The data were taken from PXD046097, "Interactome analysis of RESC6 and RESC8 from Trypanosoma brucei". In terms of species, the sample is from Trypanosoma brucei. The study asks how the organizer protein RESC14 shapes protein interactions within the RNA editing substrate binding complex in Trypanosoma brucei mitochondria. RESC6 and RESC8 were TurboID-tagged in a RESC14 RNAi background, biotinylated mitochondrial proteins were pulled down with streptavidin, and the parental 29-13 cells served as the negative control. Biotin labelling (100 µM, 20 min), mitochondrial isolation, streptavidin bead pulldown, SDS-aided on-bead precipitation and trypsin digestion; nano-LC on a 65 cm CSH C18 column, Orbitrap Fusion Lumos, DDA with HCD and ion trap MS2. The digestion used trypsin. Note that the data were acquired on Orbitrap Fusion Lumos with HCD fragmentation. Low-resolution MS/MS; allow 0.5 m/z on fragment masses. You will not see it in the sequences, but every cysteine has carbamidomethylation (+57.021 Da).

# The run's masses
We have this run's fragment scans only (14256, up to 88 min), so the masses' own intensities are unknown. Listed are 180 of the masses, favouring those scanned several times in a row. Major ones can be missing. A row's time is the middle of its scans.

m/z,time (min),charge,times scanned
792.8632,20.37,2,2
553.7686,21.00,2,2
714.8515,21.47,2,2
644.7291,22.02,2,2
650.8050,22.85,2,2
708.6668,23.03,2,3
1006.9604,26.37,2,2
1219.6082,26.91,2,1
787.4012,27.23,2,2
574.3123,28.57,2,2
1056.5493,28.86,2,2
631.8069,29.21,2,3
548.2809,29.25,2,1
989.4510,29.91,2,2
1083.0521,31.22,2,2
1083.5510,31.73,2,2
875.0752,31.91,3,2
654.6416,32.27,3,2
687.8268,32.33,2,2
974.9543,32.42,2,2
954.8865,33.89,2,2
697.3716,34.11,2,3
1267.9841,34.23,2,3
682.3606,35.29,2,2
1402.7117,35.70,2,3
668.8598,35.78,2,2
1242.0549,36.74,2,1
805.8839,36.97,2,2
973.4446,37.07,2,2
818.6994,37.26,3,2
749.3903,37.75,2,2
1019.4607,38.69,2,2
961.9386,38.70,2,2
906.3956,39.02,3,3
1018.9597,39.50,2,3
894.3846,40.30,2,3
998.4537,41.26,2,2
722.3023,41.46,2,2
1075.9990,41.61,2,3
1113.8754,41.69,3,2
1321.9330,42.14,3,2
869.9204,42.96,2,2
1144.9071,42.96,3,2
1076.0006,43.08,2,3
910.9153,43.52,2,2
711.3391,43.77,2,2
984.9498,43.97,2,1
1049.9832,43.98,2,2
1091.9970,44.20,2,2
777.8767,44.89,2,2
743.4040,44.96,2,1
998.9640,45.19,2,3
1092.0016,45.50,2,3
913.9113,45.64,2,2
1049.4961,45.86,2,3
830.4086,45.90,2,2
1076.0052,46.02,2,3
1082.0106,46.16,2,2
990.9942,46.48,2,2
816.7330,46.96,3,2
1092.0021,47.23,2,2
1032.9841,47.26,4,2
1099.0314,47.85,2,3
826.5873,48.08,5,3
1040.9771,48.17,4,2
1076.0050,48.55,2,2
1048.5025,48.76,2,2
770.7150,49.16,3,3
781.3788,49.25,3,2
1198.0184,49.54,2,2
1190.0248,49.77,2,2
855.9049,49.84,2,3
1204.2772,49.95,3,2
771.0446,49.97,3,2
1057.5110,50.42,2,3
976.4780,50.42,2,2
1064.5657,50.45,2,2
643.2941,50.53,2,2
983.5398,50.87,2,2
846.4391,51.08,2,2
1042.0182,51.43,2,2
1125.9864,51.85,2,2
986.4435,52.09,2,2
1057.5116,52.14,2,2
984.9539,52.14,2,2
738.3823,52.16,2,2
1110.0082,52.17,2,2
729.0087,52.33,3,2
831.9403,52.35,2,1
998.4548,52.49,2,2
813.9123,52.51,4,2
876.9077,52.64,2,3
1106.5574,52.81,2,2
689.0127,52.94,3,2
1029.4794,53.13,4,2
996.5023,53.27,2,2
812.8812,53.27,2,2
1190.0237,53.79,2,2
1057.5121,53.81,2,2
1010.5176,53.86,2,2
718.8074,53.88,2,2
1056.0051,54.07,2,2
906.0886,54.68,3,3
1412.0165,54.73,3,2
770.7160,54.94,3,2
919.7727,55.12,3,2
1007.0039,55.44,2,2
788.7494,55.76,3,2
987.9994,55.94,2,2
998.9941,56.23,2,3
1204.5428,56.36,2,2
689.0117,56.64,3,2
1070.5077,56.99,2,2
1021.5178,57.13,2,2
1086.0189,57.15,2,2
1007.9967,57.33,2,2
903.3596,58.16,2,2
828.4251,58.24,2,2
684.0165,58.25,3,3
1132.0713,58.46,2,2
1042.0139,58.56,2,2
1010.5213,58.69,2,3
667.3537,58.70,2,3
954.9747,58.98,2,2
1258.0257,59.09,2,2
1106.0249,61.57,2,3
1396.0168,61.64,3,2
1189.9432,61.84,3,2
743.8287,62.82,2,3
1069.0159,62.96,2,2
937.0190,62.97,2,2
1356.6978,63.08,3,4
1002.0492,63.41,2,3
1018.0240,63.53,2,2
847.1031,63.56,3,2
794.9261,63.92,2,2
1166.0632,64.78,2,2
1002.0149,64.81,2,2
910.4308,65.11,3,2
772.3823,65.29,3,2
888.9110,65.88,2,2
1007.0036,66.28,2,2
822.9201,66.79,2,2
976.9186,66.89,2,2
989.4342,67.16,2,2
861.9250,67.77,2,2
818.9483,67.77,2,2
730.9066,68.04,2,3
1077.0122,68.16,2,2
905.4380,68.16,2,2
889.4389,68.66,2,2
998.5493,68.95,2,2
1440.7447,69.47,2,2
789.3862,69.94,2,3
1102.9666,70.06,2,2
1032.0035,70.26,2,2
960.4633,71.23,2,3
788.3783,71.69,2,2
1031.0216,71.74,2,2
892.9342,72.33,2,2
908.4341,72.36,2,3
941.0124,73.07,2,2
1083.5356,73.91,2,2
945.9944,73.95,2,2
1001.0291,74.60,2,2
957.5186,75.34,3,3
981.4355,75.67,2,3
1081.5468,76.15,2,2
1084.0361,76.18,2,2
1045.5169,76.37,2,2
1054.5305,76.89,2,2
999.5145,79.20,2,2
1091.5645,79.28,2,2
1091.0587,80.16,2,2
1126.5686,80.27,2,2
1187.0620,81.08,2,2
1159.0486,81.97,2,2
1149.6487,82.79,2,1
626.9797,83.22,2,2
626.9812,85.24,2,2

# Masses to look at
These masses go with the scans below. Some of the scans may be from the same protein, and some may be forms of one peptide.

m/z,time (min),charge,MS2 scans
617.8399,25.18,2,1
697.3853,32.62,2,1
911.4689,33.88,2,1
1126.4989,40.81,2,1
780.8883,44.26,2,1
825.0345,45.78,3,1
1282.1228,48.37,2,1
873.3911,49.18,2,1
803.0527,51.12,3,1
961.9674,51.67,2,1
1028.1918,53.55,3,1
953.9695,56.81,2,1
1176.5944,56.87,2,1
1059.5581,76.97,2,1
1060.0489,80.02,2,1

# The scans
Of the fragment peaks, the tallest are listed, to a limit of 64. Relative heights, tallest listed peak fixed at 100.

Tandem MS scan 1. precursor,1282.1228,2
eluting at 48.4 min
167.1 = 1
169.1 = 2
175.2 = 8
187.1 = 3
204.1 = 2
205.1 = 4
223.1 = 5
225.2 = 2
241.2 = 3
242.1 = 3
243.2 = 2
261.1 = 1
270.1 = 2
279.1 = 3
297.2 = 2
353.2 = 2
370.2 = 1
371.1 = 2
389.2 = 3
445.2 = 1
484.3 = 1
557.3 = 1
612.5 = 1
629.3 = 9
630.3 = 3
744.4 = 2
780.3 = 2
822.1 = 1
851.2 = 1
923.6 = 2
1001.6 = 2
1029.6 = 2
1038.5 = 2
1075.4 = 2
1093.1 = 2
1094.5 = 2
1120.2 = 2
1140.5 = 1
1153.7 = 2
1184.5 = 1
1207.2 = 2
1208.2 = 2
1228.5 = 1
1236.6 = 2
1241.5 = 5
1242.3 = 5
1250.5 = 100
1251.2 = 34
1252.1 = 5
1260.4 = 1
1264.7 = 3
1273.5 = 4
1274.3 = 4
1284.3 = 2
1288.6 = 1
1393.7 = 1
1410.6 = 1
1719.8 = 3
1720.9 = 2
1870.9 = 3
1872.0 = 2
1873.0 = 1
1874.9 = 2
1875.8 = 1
Sequence: RIM(+15.99)EAAGVPIVPGYYGEDQNPDR - 0.90
Protein: 3-methylcrotonyl-CoA carboxylase, putative (Tb08.10K10.840, Q57YQ4)
What each peak is:
y1	175.2
y5	629.3
y6	744.4
y15	1719.8
b11	1153.7
a2	242.1
a3	389.2
y5 13C	630.3
y15 13C	1720.9

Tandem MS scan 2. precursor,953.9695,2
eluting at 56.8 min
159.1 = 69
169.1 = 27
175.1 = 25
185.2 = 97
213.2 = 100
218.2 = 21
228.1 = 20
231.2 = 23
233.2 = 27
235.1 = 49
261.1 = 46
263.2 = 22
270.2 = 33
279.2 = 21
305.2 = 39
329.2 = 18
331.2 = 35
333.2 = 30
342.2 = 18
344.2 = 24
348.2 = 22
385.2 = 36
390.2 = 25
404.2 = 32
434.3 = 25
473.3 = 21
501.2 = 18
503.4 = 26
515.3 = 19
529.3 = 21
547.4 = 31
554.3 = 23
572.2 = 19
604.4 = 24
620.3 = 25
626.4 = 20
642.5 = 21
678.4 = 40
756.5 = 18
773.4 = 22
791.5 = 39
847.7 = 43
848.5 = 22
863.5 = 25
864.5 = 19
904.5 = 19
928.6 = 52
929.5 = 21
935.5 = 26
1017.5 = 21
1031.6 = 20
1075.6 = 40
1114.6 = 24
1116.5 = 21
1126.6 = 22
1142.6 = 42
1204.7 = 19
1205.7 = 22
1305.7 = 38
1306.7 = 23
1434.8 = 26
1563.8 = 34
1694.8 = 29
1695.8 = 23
Sequence: IVMEETEFHLMLESAK - 0.99
Protein: 3-methylcrotonyl-CoA carboxylase, putative (Tb08.10K10.840, Q57YQ4)
What each peak is:
y2	218.2
y3	305.2
y4	434.3
y5	547.4
y6	678.4
y7	791.5
y8	928.6
y9	1075.6
y10	1204.7
y11	1305.7
y12	1434.8
y13	1563.8
y14	1694.8
b2	213.2
b3	344.2
b4	473.3
b9	1116.5
a2	185.2
y5-18 or y9-18(2+)	529.3
y7-18 or y13-18(2+)	773.4
y8 13C	929.5
y11 13C	1306.7
y14 13C	1695.8

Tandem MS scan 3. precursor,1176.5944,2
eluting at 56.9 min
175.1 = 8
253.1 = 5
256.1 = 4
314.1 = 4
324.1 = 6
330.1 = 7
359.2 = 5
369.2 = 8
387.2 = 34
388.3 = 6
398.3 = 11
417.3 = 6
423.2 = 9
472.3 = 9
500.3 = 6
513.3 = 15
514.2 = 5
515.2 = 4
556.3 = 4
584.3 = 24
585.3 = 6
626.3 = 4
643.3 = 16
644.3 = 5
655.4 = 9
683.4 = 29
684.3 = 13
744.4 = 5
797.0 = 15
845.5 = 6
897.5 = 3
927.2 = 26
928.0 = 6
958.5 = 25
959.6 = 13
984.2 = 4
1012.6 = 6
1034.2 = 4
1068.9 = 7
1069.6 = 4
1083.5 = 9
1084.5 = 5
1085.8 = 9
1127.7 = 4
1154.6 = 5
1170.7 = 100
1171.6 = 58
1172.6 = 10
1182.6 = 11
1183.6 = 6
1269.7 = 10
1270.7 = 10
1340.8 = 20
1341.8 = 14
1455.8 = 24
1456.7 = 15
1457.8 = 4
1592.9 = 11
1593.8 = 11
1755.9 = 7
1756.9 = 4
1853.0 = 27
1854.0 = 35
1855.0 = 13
Sequence: TDLGIPYHDAVPDLTTPELER - 0.99
Protein: Uncharacterized protein (Tb05.29K2.760, Q57VV7)
What each peak is:
y1	175.1
y3	417.3
y5	643.3
y6	744.4
y7	845.5
y8	958.5
y10	1170.7
y11	1269.7
y12	1340.8
y13	1455.8
y14	1592.9
y14(2+)	797.0
y15	1755.9
y16	1853.0
y16(2+)	927.2
b3	330.1
b4	387.2
b5	500.3
b8	897.5
b9	1012.6
b10	1083.5
b11	1182.6
b4-18	369.2
a4	359.2
a5	472.3
a11	1154.6
b4 13C	388.3
y5 13C	644.3
y8 13C	959.6
b10 13C	1084.5
y10 13C	1171.6
b11 13C	1183.6
y11 13C	1270.7
y12 13C	1341.8
y13 13C	1456.7
y14 13C	1593.8
y15 13C	1756.9
y16 13C	1854.0

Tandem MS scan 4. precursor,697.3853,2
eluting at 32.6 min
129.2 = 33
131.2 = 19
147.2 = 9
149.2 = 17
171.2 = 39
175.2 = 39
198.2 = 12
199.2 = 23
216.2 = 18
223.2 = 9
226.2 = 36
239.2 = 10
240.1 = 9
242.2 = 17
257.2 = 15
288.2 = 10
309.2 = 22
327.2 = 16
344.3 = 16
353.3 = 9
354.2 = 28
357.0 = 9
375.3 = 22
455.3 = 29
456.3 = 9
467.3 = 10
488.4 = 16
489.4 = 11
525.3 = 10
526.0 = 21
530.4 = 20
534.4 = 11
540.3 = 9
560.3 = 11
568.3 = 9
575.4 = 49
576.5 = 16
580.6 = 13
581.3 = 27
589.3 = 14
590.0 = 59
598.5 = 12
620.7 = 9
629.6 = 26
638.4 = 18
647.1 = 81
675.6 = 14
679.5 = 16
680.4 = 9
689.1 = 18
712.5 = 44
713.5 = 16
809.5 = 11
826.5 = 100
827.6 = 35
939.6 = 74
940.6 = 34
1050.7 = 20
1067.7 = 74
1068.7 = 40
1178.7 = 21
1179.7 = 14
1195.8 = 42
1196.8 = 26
Sequence: TPQQINHSLSLR - 0.99
Protein: Pyruvate, phosphate dikinase (Tb11.02.4150, Q385E1)
What each peak is:
y1	175.2
y2	288.2
y3	375.3
y4	488.4
y5	575.4
y6	712.5
y6(2+)	357.0
y7	826.5
y8	939.6
y9	1067.7
y9(2+)	534.4
y10	1195.8
y10(2+)	598.5
y11(2+)	647.1
b2	199.2
b3	327.2
b4	455.3
b5	568.3
y7-17	809.5
y9-17	1050.7
y10-17	1178.7
b3-18	309.2
a2	171.2
a5	540.3
b4 13C	456.3
y5 13C	576.5
y6 13C	713.5
y7 13C	827.6
y8 13C	940.6
y9 13C	1068.7
y10-17 13C	1179.7
y10 13C	1196.8

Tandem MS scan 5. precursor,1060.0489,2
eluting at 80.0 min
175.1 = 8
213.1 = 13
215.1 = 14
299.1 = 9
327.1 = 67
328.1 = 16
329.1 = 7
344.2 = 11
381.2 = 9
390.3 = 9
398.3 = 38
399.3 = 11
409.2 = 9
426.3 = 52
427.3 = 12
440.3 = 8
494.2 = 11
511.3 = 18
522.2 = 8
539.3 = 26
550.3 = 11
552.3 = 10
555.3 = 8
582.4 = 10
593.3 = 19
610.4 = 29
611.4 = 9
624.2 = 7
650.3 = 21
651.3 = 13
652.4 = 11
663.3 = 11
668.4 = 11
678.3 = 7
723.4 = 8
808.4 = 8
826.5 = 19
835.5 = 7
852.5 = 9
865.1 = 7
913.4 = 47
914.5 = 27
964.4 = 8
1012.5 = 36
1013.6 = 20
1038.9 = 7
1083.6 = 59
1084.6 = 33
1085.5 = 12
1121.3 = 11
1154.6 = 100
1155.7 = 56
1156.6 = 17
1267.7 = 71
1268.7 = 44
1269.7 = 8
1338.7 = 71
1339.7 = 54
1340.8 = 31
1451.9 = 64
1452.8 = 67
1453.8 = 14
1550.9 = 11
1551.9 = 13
Sequence: EIPN(+0.98)NVLALAAVSYLCSQR - 0.55; else EIPNN(+0.98)VLALAAVSYLCSQR - 0.40
These differ only in where the modification sits.
Protein: 3-methylcrotonyl-CoA carboxylase, putative (Tb08.10K10.840, Q57YQ4)
What each peak is for the first candidate:
y1	175.1
y3	390.3
y4	550.3
y5	663.3
y6	826.5
y7	913.4
y8	1012.5
y9	1083.6
y10	1154.6
y11	1267.7
y12	1338.7
y13	1451.9
y14	1550.9
b6	668.4
b8	852.5
y6-18	808.4
b5-17	552.3
b6-18	650.3
b8-17	835.5
b15-18	1551.9
a2	215.1
y7 13C	914.5
y8 13C	1013.6
y9 13C	1084.6
y10 13C	1155.7
y11 13C	1268.7
y12 13C	1339.7
y13 13C	1452.8

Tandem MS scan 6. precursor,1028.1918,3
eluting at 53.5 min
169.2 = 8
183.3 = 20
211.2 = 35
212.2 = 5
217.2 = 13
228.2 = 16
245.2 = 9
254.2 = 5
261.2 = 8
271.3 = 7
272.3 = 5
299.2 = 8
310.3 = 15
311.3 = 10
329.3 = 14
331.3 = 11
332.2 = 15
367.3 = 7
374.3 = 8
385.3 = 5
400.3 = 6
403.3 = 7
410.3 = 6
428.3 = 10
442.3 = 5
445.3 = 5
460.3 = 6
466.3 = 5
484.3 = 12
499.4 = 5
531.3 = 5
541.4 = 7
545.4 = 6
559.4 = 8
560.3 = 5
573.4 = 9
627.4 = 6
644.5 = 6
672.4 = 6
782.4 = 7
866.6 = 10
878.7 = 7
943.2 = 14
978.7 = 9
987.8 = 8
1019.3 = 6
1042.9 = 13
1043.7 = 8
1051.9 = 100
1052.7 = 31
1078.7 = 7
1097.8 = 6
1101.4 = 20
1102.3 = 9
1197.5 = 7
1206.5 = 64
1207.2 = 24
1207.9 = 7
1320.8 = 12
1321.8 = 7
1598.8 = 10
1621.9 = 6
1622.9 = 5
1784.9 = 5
Sequence: IMEAAGVPIVPGYYGEDQNPDRLLHEAK - 0.99
Protein: 3-methylcrotonyl-CoA carboxylase, putative (Tb08.10K10.840, Q57YQ4)
What each peak is:
y4	484.3
y5(2+)	299.2
y7	866.6
y11	1320.8
y14	1621.9
y14(3+)	541.4
y15	1784.9
y19(2+)	1101.4
y21(2+)	1206.5
b2	245.2
b3	374.3
b4	445.3
b6	573.4
b7	672.4
b8(2+)	385.3
y3-18	329.3
y4-18	466.3
a2	217.2
a6	545.4
b20-18(2+) or y18-18(2+)	1042.9
y18(2+) or b20(2+)	1051.9
y11 13C	1321.8
y14 13C	1622.9

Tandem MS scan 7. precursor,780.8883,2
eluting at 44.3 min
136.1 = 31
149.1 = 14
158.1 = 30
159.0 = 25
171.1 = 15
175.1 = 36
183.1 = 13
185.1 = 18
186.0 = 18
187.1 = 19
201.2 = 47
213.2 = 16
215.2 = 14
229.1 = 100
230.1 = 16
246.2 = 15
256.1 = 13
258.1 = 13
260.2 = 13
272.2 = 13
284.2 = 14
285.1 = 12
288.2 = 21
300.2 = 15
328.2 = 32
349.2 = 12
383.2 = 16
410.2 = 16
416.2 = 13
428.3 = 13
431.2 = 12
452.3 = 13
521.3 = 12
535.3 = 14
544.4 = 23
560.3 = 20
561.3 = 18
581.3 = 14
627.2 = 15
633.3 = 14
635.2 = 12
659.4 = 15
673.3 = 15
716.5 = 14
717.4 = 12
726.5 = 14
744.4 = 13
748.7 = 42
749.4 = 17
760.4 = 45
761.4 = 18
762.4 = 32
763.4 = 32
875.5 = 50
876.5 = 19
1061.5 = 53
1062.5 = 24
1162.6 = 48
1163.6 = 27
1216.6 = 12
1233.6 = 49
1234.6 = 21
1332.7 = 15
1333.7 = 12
Sequence: VEVATWDSEQQLR - 0.99
Protein: RING-type domain-containing protein (Tb10.61.0560, Q387T9)
What each peak is:
y1	175.1
y2	288.2
y3	416.2
y4	544.4
y5	673.3
y6	760.4
y7	875.5
y8	1061.5
y9	1162.6
y10	1233.6
y11	1332.7
b2	229.1
b3	328.2
y1-17	158.1
y10-17	1216.6
a2	201.2
a3	300.2
y6 13C	761.4
y7 13C	876.5
y8 13C	1062.5
y9 13C	1163.6
y10 13C	1234.6
y11 13C	1333.7

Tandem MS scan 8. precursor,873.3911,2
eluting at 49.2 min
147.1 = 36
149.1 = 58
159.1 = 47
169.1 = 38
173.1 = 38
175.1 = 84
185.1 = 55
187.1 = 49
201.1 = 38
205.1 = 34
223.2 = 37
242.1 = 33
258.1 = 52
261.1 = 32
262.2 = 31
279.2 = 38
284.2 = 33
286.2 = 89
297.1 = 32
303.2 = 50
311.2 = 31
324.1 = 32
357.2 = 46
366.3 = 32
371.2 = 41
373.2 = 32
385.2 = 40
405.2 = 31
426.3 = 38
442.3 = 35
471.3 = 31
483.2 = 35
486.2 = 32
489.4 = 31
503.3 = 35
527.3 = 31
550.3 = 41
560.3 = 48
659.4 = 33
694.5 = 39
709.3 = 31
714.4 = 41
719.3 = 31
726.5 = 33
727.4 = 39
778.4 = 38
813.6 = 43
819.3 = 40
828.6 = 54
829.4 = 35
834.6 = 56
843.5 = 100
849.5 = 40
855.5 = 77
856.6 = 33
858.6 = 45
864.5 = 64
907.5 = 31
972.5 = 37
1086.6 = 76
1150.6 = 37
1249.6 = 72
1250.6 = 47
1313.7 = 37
Sequence: GDLFYNEEEVEVM(+15.99)R - 0.90
Protein: Uncharacterized protein (Tb05.29K2.760, Q57VV7)
What each peak is:
y1	175.1
y4	550.3
y6	778.4
y7	907.5
y9	1150.6
y10	1313.7
b2	173.1
b3	286.2
a3	258.1
p-18(2+)	864.5

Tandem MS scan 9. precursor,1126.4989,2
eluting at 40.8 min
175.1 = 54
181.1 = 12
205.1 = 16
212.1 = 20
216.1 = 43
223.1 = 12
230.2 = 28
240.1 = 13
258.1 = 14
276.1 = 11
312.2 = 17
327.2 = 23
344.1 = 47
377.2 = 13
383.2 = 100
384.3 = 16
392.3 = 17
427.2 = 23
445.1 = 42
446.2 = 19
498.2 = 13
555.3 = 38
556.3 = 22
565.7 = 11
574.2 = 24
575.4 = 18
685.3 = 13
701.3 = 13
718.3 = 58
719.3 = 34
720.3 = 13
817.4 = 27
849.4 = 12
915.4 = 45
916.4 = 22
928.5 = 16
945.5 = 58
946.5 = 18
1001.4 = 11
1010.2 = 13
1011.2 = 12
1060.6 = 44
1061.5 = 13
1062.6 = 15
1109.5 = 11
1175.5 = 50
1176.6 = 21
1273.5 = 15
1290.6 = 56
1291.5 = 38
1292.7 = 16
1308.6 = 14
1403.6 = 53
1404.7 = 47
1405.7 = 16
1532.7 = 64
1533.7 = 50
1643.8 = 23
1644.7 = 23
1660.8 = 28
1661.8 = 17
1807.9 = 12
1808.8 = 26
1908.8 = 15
Sequence: SQQTFQELDDDQVYGDAHR - 0.99
Protein: Uncharacterized protein (Tb05.29K2.760, Q57VV7)
What each peak is:
y1	175.1
y2	312.2
y3	383.2
y4	498.2
y5	555.3
y6	718.3
y7	817.4
y8	945.5
y9	1060.6
y10	1175.5
y11	1290.6
y12	1403.6
y13	1532.7
y14	1660.8
y15	1807.9
y16	1908.8
b2	216.1
b3	344.1
b4	445.1
b7	849.4
y6-17	701.3
y8-17	928.5
y11-17	1273.5
y14-17	1643.8
b3-17	327.2
b4-18	427.2
b5-18	574.2
y3 13C	384.3
y6 13C	719.3
y8 13C	946.5
y9 13C	1061.5
y10 13C	1176.6
y11 13C	1291.5
y12 13C	1404.7
y13 13C	1533.7
y14-17 13C	1644.7
y14 13C	1661.8

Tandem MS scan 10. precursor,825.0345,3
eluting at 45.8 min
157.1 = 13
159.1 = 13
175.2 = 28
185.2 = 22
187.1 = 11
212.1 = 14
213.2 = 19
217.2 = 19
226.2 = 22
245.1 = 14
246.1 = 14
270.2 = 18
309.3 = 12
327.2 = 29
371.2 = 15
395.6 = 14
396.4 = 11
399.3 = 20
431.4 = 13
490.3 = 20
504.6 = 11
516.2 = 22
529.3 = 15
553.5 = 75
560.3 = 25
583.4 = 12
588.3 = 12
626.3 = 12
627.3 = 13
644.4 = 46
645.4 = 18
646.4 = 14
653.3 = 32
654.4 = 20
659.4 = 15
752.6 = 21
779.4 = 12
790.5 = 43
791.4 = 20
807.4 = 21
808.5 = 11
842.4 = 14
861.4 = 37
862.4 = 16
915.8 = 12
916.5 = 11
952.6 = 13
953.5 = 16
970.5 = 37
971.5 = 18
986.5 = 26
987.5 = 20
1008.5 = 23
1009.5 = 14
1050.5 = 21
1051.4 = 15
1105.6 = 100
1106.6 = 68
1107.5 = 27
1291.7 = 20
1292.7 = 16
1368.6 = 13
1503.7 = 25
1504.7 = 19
Sequence: KPTSDDPNDPDGEPFAHYWER - 0.99
Protein: Uncharacterized protein (Tb05.29K2.760, Q57VV7)
What each peak is:
y1	175.2
y3	490.3
y4	653.3
y5	790.5
y6	861.4
y7	1008.5
y8	1105.6
y8(2+)	553.5
y10	1291.7
y12	1503.7
y12(2+)	752.6
y15(2+)	915.8
b2	226.2
b5	529.3
b6	644.4
b7(2+)	371.2
b9	970.5
b13	1368.6
b16(2+)	842.4
y1-18	157.1
b3-18	309.3
b6-18	626.3
b6-17	627.3
b9-17	953.5
b10-17	1050.5
b3 or y4(2+)	327.2
y6(2+) or y10(3+)	431.4
W immonium	159.1
b6 13C	645.4
y5 13C	791.4
y6 13C	862.4
b9 13C	971.5
y7 13C	1009.5
b10-17 13C	1051.4
y8 13C	1106.6
y10 13C	1292.7
y12 13C	1504.7

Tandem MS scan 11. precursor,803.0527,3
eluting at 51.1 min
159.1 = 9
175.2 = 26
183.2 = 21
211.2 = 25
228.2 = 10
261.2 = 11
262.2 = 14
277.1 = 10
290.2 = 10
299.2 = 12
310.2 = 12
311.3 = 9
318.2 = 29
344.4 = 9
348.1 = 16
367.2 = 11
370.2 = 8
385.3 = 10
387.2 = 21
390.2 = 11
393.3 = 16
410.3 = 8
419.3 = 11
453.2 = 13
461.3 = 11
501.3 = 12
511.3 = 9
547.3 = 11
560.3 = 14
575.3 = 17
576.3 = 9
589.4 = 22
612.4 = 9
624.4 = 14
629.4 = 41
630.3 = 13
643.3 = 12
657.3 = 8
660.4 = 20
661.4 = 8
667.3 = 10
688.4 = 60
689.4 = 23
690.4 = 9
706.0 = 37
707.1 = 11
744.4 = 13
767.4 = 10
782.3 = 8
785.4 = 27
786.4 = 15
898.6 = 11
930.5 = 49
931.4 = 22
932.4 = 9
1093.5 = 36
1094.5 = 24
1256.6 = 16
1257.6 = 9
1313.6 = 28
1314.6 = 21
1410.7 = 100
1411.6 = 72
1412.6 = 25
Compared with scan 1, the neutral mass is about 156.09 Da lighter. The peaks in common include that scan's y1, y5 and y6.
Sequence: IM(+15.99)EAAGVPIVPGYYGEDQNPDR - 0.99
Protein: 3-methylcrotonyl-CoA carboxylase, putative (Tb08.10K10.840, Q57YQ4)
What each peak is:
y1	175.2
y2	290.2
y3	387.2
y4	501.3
y5	629.4
y6	744.4
y8	930.5
y9	1093.5
y9(2+)	547.3
y10	1256.6
y11	1313.6
y11(2+)	657.3
y12	1410.7
y12(2+)	706.0
b2	261.2
b3	390.2
b4	461.3
b6	589.4
b7	688.4
b8	785.4
b9	898.6
y3-17	370.2
a7	660.4
y5 13C	630.3
b7 13C	689.4
b8 13C	786.4
y8 13C	931.4
y9 13C	1094.5
y10 13C	1257.6
y11 13C	1314.6
y12 13C	1411.6

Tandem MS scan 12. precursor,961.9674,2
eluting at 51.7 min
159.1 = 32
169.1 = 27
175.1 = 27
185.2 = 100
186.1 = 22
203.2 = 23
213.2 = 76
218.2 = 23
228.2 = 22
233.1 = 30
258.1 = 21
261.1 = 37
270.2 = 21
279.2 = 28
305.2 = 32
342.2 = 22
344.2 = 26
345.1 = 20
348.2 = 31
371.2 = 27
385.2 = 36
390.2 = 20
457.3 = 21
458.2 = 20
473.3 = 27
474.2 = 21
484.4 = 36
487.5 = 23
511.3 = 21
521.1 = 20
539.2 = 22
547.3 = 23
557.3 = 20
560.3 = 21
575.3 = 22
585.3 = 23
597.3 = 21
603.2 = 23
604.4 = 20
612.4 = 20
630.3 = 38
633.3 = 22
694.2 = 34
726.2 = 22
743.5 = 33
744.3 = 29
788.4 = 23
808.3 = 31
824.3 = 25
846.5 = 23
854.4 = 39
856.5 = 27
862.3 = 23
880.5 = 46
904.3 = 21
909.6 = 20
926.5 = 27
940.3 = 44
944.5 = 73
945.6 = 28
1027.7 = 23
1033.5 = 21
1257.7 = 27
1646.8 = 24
Compared with scan 2, this peptide measures about 16.00 Da heavier. Recurring here: scan 2's b2, b3, b4, y2, y3 and y5. Moved by the same mass: that scan's y6 to 694.2, y8 to 944.5.
Sequence: IVMEETEFHLM(+15.99)LESAK - 0.99
Protein: 3-methylcrotonyl-CoA carboxylase, putative (Tb08.10K10.840, Q57YQ4)
What each peak is:
y2	218.2
y3	305.2
y5	547.3
y6	694.2
y8	944.5
y12(2+)	726.2
b2	213.2
b3	344.2
b4	473.3
y8-18	926.5
a2	185.2
y8 13C	945.6

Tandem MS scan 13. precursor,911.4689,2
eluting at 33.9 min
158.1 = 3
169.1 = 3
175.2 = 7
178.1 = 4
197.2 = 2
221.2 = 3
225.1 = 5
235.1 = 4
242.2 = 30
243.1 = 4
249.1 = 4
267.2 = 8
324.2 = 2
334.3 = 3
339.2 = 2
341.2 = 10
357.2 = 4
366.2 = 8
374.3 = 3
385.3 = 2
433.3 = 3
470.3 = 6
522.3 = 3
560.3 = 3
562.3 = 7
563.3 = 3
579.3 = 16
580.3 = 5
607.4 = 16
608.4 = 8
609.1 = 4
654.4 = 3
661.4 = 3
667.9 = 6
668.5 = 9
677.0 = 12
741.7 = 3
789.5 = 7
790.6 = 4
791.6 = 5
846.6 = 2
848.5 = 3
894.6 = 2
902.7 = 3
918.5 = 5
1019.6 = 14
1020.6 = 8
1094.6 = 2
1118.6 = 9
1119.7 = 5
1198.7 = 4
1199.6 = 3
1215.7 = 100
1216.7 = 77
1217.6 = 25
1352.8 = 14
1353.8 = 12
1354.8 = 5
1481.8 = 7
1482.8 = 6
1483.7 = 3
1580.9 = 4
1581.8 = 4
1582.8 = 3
Sequence: LQVEHPVTEQVCQVR - 0.99
Protein: 3-methylcrotonyl-CoA carboxylase, putative (Tb08.10K10.840, Q57YQ4)
What each peak is:
y1	175.2
y4	562.3
y5	661.4
y6	789.5
y7	918.5
y8	1019.6
y9	1118.6
y10	1215.7
y11	1352.8
y11(2+)	677.0
y12	1481.8
y12(2+)	741.7
y13	1580.9
b2	242.2
b3	341.2
b4	470.3
b5	607.4
y1-17	158.1
y3-17	385.3
y10-17	1198.7
b2-17	225.1
b3-17	324.2
a5	579.3
y4 13C	563.3
y6 13C	790.6
y8 13C	1020.6
y9 13C	1119.7
y10-17 13C	1199.6
y10 13C	1216.7
y11 13C	1353.8
y12 13C	1482.8
y13 13C	1581.8

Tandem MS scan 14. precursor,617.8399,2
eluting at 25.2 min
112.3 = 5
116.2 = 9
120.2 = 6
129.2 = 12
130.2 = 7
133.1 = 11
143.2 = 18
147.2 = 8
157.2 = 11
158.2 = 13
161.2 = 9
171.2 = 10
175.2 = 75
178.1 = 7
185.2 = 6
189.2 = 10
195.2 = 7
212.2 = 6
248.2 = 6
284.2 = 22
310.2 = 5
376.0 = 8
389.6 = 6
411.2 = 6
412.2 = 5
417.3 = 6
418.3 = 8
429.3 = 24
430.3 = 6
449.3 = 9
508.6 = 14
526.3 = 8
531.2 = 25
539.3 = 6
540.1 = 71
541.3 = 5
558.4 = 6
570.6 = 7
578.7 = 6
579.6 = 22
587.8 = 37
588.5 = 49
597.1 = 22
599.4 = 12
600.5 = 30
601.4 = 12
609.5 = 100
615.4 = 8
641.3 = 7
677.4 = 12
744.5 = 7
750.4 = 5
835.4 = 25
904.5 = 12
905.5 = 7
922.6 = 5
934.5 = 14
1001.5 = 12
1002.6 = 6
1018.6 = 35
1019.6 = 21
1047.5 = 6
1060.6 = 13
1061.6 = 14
Sequence: RYEVEINRR - 0.45
What each peak is:
y1	175.2
y4	558.4
y8(2+)	540.1
b3	449.3
b5	677.4
b7	904.5
b8	1060.6
y1-18	157.2
y1-17	158.2
y8-17	1061.6
a1	129.2
b7 13C	905.5

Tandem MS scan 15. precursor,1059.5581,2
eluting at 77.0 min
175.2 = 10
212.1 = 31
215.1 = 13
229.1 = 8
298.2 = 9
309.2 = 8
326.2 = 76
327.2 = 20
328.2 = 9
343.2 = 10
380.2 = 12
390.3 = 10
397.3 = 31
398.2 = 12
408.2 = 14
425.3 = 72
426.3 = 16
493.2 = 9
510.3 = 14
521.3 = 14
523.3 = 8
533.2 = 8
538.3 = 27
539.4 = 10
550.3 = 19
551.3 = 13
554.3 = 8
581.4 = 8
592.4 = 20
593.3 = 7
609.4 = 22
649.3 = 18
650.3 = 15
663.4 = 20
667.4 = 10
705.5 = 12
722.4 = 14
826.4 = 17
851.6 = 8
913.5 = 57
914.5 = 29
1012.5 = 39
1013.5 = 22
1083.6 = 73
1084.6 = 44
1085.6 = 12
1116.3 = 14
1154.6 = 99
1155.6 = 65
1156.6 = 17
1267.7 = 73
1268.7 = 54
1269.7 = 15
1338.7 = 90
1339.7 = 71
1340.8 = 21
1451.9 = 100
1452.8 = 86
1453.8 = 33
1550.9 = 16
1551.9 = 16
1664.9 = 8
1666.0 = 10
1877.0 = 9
Sequence: EIPNNVLALAAVSYLCSQR - 0.99
Protein: 3-methylcrotonyl-CoA carboxylase, putative (Tb08.10K10.840, Q57YQ4)
What each peak is:
y1	175.2
y3	390.3
y4	550.3
y5	663.4
y6	826.4
y7	913.5
y8	1012.5
y9	1083.6
y10	1154.6
y11	1267.7
y12	1338.7
y13	1451.9
y14	1550.9
y15	1664.9
b6	667.4
b8	851.6
y4-17	533.2
b6-18	649.3
a2	215.1
y7 13C	914.5
y8 13C	1013.5
y9 13C	1084.6
y10 13C	1155.6
y11 13C	1268.7
y12 13C	1339.7
y13 13C	1452.8
y15 13C	1666.0

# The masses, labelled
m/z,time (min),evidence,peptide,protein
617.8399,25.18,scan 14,RYEVEINRR (only a guess),-
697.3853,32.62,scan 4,TPQQINHSLSLR,"Pyruvate, phosphate dikinase (Q385E1)"
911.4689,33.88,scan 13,LQVEHPVTEQVCQVR,Tb08.10K10.840
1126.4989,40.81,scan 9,SQQTFQELDDDQVYGDAHR,Tb05.29K2.760
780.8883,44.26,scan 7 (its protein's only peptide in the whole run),VEVATWDSEQQLR,RING-type domain-containing protein (Q387T9) (rests on one peptide)
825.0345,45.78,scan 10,KPTSDDPNDPDGEPFAHYWER,Tb05.29K2.760
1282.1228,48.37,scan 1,RIM(+15.99)EAAGVPIVPGYYGEDQNPDR,Tb08.10K10.840
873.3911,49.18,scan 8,GDLFYNEEEVEVM(+15.99)R,Tb05.29K2.760
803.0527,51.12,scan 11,IM(+15.99)EAAGVPIVPGYYGEDQNPDR,Tb08.10K10.840
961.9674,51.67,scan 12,IVMEETEFHLM(+15.99)LESAK,Tb08.10K10.840
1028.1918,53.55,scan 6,IMEAAGVPIVPGYYGEDQNPDRLLHEAK,Tb08.10K10.840
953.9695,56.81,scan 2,IVMEETEFHLMLESAK,Tb08.10K10.840
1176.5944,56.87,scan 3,TDLGIPYHDAVPDLTTPELER,Tb05.29K2.760
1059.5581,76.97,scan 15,EIPNNVLALAAVSYLCSQR,Tb08.10K10.840
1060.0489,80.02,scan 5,EIPN(+0.98)NVLALAAVSYLCSQR (site uncertain),Tb08.10K10.840

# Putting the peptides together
- Scans 1, 2, 5, 6, 11, 12, 13 and 15: 6 peptides of 3-methylcrotonyl-CoA carboxylase, putative (Tb08.10K10.840, Q57YQ4). These scans cover residues 131-159, 180-195, 304-318 and 474-492 of its 678 residues.
- Scans 3, 8, 9 and 10: 4 peptides of Uncharacterized protein (Tb05.29K2.760, Q57VV7). These scans cover residues 287-305, 338-351 and 383-424 of its 493 residues.